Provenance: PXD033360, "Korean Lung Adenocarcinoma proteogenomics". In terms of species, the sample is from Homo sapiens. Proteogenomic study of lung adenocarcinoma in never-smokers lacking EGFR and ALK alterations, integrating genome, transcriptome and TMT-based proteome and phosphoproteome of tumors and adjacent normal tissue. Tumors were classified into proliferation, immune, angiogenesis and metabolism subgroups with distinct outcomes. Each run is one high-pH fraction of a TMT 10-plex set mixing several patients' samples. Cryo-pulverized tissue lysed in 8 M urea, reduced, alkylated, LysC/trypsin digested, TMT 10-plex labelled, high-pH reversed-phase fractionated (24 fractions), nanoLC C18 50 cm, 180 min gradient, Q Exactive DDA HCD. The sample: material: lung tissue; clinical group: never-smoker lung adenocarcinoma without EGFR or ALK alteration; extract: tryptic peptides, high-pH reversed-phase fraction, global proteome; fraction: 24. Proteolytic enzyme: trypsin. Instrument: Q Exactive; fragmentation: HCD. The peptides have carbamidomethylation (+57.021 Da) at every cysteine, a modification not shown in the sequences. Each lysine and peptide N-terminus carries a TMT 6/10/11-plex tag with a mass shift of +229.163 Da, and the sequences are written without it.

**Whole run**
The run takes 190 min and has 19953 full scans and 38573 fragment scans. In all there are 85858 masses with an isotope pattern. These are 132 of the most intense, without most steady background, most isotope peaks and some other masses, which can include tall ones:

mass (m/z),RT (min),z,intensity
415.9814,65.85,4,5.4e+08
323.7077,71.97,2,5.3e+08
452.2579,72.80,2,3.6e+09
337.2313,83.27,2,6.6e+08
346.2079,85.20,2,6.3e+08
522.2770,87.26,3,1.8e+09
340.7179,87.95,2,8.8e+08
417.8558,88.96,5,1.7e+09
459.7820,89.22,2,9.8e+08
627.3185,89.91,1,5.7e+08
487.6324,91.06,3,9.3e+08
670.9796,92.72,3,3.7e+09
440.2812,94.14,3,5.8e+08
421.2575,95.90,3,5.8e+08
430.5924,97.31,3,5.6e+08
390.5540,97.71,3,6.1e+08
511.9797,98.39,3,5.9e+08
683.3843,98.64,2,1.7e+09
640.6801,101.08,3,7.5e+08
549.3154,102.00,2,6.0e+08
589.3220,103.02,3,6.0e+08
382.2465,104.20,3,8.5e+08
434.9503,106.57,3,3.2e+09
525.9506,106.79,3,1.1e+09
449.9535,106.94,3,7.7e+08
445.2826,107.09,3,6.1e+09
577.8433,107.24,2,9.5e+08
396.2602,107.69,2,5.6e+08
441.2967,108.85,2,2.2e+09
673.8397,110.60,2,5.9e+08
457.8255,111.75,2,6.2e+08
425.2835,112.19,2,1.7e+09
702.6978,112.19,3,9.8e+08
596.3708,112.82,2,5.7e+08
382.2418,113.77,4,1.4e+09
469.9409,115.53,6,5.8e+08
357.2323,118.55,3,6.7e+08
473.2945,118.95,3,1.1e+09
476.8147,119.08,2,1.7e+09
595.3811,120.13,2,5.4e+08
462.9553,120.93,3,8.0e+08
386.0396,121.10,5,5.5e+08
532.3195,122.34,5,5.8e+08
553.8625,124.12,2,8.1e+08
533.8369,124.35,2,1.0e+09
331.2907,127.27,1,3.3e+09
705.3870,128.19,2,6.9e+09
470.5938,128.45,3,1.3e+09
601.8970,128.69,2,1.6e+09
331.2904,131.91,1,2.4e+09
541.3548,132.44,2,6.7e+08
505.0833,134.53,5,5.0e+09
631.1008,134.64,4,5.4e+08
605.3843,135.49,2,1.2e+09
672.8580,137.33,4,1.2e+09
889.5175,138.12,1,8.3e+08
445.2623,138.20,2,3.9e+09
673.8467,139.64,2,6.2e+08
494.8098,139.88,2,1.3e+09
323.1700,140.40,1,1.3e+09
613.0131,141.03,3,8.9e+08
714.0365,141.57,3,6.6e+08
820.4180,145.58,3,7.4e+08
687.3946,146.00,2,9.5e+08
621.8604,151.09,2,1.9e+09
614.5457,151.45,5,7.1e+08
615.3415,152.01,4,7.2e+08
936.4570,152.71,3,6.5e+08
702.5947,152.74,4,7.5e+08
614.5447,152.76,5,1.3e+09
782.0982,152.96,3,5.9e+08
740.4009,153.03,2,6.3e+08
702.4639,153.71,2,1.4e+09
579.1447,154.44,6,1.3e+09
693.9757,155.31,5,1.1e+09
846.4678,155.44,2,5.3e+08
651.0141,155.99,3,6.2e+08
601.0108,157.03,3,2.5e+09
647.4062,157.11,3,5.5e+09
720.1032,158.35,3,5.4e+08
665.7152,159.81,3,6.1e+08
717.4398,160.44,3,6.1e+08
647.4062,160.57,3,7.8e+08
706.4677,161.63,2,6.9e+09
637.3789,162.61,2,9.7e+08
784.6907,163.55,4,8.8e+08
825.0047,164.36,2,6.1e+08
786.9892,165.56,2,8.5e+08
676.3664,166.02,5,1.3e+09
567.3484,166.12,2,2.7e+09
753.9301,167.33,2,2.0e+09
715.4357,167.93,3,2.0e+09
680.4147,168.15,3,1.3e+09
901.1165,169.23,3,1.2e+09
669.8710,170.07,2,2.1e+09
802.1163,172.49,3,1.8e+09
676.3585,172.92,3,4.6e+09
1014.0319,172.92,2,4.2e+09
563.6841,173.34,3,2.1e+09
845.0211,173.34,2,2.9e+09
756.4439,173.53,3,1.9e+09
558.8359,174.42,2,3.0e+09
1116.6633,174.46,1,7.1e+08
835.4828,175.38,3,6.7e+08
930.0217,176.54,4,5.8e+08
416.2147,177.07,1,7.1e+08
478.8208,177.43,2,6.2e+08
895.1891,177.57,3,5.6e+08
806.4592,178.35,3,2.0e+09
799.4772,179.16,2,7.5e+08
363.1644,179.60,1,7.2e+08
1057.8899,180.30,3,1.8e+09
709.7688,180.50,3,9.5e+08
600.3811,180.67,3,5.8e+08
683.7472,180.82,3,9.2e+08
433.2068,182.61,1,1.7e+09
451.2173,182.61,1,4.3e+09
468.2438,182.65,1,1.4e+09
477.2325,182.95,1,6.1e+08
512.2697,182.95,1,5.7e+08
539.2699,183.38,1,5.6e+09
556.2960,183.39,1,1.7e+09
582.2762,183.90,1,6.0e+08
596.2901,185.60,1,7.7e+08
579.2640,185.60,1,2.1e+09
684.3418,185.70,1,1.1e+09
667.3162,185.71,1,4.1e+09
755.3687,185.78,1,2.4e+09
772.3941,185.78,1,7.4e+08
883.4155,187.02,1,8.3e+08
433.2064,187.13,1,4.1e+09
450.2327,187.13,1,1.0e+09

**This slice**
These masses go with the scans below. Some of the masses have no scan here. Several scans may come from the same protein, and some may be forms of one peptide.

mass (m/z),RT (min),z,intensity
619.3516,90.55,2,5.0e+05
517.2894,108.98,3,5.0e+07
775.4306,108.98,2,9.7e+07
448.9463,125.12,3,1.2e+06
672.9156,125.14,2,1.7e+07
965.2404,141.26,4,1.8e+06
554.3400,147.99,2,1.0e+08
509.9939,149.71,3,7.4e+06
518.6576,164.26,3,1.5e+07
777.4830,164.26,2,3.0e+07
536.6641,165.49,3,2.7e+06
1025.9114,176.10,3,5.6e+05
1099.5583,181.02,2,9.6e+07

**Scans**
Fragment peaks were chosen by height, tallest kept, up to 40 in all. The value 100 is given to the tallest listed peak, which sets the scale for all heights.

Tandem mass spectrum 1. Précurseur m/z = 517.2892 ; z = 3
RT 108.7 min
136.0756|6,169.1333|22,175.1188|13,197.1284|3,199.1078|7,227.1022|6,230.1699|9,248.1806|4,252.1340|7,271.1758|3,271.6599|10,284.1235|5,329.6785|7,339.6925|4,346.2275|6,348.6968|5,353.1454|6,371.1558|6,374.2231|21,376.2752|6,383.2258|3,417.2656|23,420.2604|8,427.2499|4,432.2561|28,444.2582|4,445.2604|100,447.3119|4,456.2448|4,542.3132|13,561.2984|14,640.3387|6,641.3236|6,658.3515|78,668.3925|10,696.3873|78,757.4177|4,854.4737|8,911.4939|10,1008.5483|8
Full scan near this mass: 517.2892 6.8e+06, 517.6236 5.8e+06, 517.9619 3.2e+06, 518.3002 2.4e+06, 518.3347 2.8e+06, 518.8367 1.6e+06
Assignments: y1+ (175.12); y4+ (432.26); y5+ (561.30); y6+ (658.35); y6++ (329.68); y7+ (757.42); y8+ (854.47); y9+ (911.49); y10+ (1008.55); b2+ (374.22); b3+ (445.26); b4+ (542.31); b6+ (696.39); y2-NH3+ (271.18); y6-H2O+ (640.34); y6-NH3+ (641.32); b3-H2O+ (427.25); a2+ (346.23); a3+ (417.27); a6+ (668.39); internal PV-CO (169.13); internal PV (197.13); internal PE-CO (199.11); internal PE (227.10); internal PPG (252.13); internal PEG (284.12); internal PEGS (371.16); cleaved tag (230.17)
Candidates:
1. GSAPPGPVPEGSIR [0.99]

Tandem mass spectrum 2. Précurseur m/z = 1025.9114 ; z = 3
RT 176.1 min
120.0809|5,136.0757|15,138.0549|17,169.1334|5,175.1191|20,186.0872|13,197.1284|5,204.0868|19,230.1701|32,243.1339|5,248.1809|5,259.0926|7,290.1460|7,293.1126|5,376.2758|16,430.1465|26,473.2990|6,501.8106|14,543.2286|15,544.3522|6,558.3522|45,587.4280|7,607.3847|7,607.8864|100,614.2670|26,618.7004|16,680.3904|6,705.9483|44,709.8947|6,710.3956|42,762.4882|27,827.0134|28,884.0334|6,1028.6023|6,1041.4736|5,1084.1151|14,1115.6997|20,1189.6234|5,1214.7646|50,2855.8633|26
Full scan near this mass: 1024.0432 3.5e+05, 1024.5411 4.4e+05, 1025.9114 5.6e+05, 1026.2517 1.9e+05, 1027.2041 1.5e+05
Assignments: b1+ (587.43); b4++ (473.30); b5++ (501.81); b6+ (1115.70); b6++ (558.35); b7+ (1214.76); b7++ (607.89); b9++ (705.95); b10++ (762.49); b11++ (827.01); b12++ (884.03); b16++ (1084.12); internal VP-CO (169.13); internal QG (186.09); internal VP (197.13); internal LE (243.13); internal YE (293.11); imm F (120.08); imm Y (136.08); cleaved tag (230.17)
Candidates:
1. KNPFGLVPVLENSQGQLIYESAIT [0.90]

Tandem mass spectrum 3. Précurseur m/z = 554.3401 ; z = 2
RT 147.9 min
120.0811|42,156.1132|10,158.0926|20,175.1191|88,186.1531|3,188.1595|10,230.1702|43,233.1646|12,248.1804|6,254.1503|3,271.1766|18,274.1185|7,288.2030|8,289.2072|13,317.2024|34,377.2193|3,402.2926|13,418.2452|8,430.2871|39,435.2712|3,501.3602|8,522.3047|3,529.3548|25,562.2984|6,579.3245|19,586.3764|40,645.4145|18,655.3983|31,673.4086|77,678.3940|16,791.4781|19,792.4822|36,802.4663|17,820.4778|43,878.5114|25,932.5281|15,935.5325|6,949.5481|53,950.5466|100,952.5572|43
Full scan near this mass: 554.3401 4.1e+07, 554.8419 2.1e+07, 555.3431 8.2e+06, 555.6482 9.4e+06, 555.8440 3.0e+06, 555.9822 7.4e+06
Assignments: y1+ (175.12); y2+ (288.20); y3+ (435.27); y4+ (522.30); y5+ (579.32); y6+ (678.39); y7+ (791.48); b1+ (317.20); b2+ (430.29); b3+ (529.35); b4+ (586.38); b5+ (673.41); b6+ (820.48); y1-NH3+ (158.09); y2-NH3+ (271.18); y3-NH3+ (418.25); y5-NH3+ (562.30); b5-H2O+ (655.40); b6-H2O+ (802.47); a1+ (289.21); a2+ (402.29); a3+ (501.36); a5+ (645.41); a6+ (792.48); imm F (120.08); cleaved tag (230.17)
Candidates:
1. SLVGSFIR [0.99]

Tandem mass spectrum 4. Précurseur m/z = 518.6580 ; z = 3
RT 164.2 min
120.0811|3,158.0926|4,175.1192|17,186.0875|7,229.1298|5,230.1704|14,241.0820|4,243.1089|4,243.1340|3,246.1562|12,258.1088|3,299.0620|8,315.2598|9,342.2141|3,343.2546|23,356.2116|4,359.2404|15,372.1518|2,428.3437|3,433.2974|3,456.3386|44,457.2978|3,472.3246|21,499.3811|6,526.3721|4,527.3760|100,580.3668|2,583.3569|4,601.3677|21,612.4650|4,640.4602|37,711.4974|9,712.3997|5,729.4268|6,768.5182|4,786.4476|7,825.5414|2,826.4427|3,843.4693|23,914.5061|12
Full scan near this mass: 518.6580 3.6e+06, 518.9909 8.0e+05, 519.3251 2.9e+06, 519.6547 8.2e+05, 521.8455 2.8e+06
Assignments: y1+ (175.12); y2+ (246.16); y3+ (359.24); y4+ (472.32); y5+ (601.37); y6+ (729.43); y7+ (786.45); y8+ (843.47); y9+ (914.51); b1+ (343.25); b2+ (456.34); b3+ (527.38); b4+ (640.46); b5+ (711.50); b6+ (768.52); b7+ (825.54); y1-NH3+ (158.09); y2-NH3+ (229.13); y3-NH3+ (342.21); y5-H2O+ (583.36); y6-NH3+ (712.40); y6-H2O++ (356.21); y8-NH3+ (826.44); a1+ (315.26); a2+ (428.34); a3+ (499.38); a4+ (612.47); internal GQ (186.09); internal GGQ (243.11); internal EL (243.13); internal QE (258.11); internal GGQE (372.15); cleaved tag (230.17)
Candidates:
1. ILAIAGGQELLAR [0.99]

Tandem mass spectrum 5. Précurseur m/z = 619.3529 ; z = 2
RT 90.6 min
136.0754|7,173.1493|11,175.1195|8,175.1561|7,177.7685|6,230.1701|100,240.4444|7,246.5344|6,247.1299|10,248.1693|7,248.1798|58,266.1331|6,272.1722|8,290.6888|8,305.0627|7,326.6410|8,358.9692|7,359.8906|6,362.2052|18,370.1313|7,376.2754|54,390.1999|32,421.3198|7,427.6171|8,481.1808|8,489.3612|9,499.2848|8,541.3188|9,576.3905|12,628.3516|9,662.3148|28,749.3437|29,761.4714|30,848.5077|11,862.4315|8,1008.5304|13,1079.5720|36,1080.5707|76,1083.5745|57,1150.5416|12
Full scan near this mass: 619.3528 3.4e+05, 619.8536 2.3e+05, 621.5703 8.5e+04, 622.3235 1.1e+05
Assignments: y1+ (376.28); y2+ (489.36); y3+ (576.39); y5+ (761.47); y6+ (848.51); b1+ (390.20); b4+ (662.31); b5+ (749.34); b6+ (862.43); a1+ (362.21); cleaved tag (230.17)
Candidates:
1. CSGQSLK [0.75]
2. another sequence or form [0.25]

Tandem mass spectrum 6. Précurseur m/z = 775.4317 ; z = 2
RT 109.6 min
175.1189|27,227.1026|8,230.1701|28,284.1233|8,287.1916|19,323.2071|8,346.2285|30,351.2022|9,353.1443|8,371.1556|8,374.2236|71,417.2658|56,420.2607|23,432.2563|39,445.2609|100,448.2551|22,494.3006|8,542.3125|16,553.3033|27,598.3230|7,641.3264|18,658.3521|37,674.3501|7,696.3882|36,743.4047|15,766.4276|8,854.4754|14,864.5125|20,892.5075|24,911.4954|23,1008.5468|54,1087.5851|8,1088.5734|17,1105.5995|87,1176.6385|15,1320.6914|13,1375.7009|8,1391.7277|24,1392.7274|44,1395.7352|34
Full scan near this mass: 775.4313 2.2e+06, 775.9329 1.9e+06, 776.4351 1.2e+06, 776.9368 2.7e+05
Same neutral mass as scan 1, in a different charge state. Recurring here: scan 1's b4+, b6+, y1+, y4+, y6+, y8+, y9+ and y10+.
Assignments: y1+ (175.12); y4+ (432.26); y6+ (658.35); y8+ (854.48); y9+ (911.50); y10+ (1008.55); y11+ (1105.60); y11++ (553.30); y12+ (1176.64); b1+ (287.19); b2+ (374.22); b3+ (445.26); b4+ (542.31); b6+ (696.39); b8+ (892.51); y6-NH3+ (641.33); y11-H2O+ (1087.59); y11-NH3+ (1088.57); a2+ (346.23); a3+ (417.27); a8+ (864.51); precursor-H2O++ (766.43); internal PE (227.10); internal PEG (284.12); internal PGPV (351.20); internal PEGS (371.16); internal PPGPV (448.26); cleaved tag (230.17)
Candidates:
1. GSAPPGPVPEGSIR [0.99]

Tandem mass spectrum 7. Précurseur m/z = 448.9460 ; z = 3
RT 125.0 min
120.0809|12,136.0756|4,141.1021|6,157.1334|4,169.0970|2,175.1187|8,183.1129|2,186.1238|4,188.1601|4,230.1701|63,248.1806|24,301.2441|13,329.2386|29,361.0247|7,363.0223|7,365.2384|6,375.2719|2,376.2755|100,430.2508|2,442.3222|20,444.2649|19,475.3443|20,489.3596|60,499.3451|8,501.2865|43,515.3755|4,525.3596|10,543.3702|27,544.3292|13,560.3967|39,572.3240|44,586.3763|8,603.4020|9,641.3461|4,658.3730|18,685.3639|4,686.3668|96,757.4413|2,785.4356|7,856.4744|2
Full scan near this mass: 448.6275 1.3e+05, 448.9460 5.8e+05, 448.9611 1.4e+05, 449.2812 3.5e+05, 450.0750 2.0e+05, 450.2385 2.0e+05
Assignments: y1+ (376.28); y2+ (489.36); y3+ (560.40); b1+ (329.24); b2+ (444.26); b3+ (501.29); b4+ (572.32); b5+ (686.37); b6+ (785.44); b7+ (856.47); y3-NH3+ (543.37); a1+ (301.24); a4+ (544.33); a5+ (658.37); a6+ (757.44); cleaved tag (230.17)
Candidates:
1. VDGANVALK [0.99]

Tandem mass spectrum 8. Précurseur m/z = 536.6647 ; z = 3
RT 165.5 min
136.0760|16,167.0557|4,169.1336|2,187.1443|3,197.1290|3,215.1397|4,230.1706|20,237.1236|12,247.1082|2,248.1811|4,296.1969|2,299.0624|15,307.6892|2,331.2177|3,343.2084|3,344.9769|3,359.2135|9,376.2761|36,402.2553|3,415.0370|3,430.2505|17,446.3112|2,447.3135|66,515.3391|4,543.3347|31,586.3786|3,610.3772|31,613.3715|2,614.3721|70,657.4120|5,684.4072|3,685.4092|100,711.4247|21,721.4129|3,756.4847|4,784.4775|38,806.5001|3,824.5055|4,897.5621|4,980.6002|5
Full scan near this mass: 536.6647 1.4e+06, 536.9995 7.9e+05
Assignments: y1+ (376.28); y2+ (447.31); y3+ (610.38); y4+ (711.42); y5+ (824.51); b1+ (359.21); b2+ (430.25); b3+ (543.33); b4+ (614.37); b5+ (685.41); b6+ (784.48); b7+ (897.56); y5-H2O+ (806.50); b8-H2O+ (980.60); a1+ (331.22); a2+ (402.26); a3+ (515.34); a4+ (586.38); a5+ (657.41); a6+ (756.48); internal LT-CO (187.14); internal LT-H2O (197.13); internal LT (215.14); imm Y (136.08); cleaved tag (230.17)
Candidates:
1. EALAAVLTYAK [0.99]

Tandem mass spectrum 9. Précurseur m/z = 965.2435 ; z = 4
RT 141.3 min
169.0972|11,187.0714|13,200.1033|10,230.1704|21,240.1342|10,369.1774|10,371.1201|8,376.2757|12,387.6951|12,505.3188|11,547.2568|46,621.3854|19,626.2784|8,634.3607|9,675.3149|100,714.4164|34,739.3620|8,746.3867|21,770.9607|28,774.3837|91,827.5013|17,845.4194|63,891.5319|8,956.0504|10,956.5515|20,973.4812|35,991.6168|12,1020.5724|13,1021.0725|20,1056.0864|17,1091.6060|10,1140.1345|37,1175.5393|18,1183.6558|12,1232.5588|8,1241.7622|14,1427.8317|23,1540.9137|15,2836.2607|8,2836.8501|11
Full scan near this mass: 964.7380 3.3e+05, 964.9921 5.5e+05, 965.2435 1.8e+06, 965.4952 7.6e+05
Assignments: y1+ (376.28); y2+ (505.32); y3+ (634.36); y4+ (991.62); y6+ (1241.76); y6++ (621.39); y8+ (1427.83); y8++ (714.42); y9+ (1540.91); y9++ (770.96); y10++ (827.50); y11++ (891.53); y12++ (956.05); y13++ (1020.57); y14++ (1056.09); y15++ (1091.61); y16++ (1140.13); y17++ (1183.66); b3+ (547.26); b4+ (675.31); b5+ (774.38); b6+ (845.42); b7+ (973.48); b9+ (1175.54); b10+ (1232.56); a5+ (746.39); internal PA (169.10); internal GE (187.07); internal AQ (200.10); internal PAA (240.13); internal PAAE (369.18); internal PAAEEQ (626.28); cleaved tag (230.17); y12++ iso1 (956.55); y13++ iso1 (1021.07)
Candidates:
1. DSDQVAQSDGEESPAAEEQLLGEHIKEEK with an M+2 precursor [0.99]

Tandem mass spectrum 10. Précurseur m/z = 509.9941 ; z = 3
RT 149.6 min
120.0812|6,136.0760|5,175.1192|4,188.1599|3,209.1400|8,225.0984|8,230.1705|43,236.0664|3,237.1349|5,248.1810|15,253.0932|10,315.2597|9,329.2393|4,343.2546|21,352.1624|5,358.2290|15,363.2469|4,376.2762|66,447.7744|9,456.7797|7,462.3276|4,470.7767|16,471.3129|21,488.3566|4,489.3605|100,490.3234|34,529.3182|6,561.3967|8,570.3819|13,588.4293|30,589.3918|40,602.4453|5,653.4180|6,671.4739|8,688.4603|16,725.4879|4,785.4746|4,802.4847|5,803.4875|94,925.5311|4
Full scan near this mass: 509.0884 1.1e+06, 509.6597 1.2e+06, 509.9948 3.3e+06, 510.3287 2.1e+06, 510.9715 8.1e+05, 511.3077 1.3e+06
Assignments: y1+ (376.28); y2+ (489.36); y3+ (588.43); y4+ (725.49); y4++ (363.25); b1+ (343.25); b2+ (490.32); b3+ (589.39); b4+ (688.46); b5+ (803.49); b6++ (470.78); b5-H2O+ (785.47); a1+ (315.26); a2+ (462.33); a3+ (561.40); internal HV-CO (209.14); internal DH-CO (225.10); internal HV (237.13); internal DH (253.09); internal VDH (352.16); imm F (120.08); cleaved tag (230.17)
Candidates:
1. LFVVDHVIK [0.99]

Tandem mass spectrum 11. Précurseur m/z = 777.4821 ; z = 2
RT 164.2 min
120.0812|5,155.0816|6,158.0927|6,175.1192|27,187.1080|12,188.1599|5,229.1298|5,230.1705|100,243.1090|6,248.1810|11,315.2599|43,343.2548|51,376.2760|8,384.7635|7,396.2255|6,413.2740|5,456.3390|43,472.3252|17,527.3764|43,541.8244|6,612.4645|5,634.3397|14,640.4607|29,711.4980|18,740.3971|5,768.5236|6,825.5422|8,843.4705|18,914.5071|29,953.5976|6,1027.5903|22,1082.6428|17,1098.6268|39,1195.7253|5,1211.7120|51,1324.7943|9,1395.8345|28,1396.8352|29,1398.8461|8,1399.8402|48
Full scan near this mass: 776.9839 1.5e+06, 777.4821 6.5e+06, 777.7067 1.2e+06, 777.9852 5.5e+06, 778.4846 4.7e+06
Same neutral mass as scan 4, in a different charge state and at about the same time. Recurring here: scan 4's b4+, b5+, b6+, b7+, y1+, y4+, y8+ and y9+.
Assignments: y1+ (175.12); y4+ (472.33); y8+ (843.47); y9+ (914.51); y10+ (1027.59); y11+ (1098.63); y12+ (1211.71); b1+ (343.25); b2+ (456.34); b3+ (527.38); b4+ (640.46); b5+ (711.50); b6+ (768.52); b7+ (825.54); b8+ (953.60); b9+ (1082.64); b10+ (1195.73); y1-NH3+ (158.09); y2-NH3+ (229.13); a1+ (315.26); a4+ (612.46); internal GGQ (243.11); cleaved tag (230.17)
Candidates:
1. ILAIAGGQELLAR [0.99]

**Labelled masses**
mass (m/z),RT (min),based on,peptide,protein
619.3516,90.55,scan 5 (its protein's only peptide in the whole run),CSGQSLK (uncertain),"CD163L1, if the peptide is right (rests on one peptide)"
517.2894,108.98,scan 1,GSAPPGPVPEGSIR,GSTO1
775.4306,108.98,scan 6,GSAPPGPVPEGSIR,GSTO1
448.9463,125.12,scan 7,VDGANVALK,SEC31A
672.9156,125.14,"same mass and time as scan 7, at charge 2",VDGANVALK,SEC31A
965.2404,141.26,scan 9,DSDQVAQSDGEESPAAEEQLLGEHIKEEK with an M+2 precursor,SEC31A
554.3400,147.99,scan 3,SLVGSFIR,GSTO1
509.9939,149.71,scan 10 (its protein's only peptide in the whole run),LFVVDHVIK,USP48 (rests on one peptide)
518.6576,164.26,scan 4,ILAIAGGQELLAR,SEC31A
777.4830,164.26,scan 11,ILAIAGGQELLAR,SEC31A
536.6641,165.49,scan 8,EALAAVLTYAK,SEC31A
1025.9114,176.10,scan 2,KNPFGLVPVLENSQGQLIYESAIT,GSTO1
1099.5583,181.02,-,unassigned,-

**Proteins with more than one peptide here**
- Scans 1, 2, 3 and 6: 3 peptides of Glutathione S-transferase omega-1 (GSTO1, P78417). These scans cover residues 12-25, 66-89 and 125-132 of its 241 residues.
- Scans 4, 7, 8, 9 and 11: 4 peptides of Protein transport protein Sec31A (SEC31A, O94979). These scans cover residues 511-548, 600-612 and 651-661 of its 1220 residues.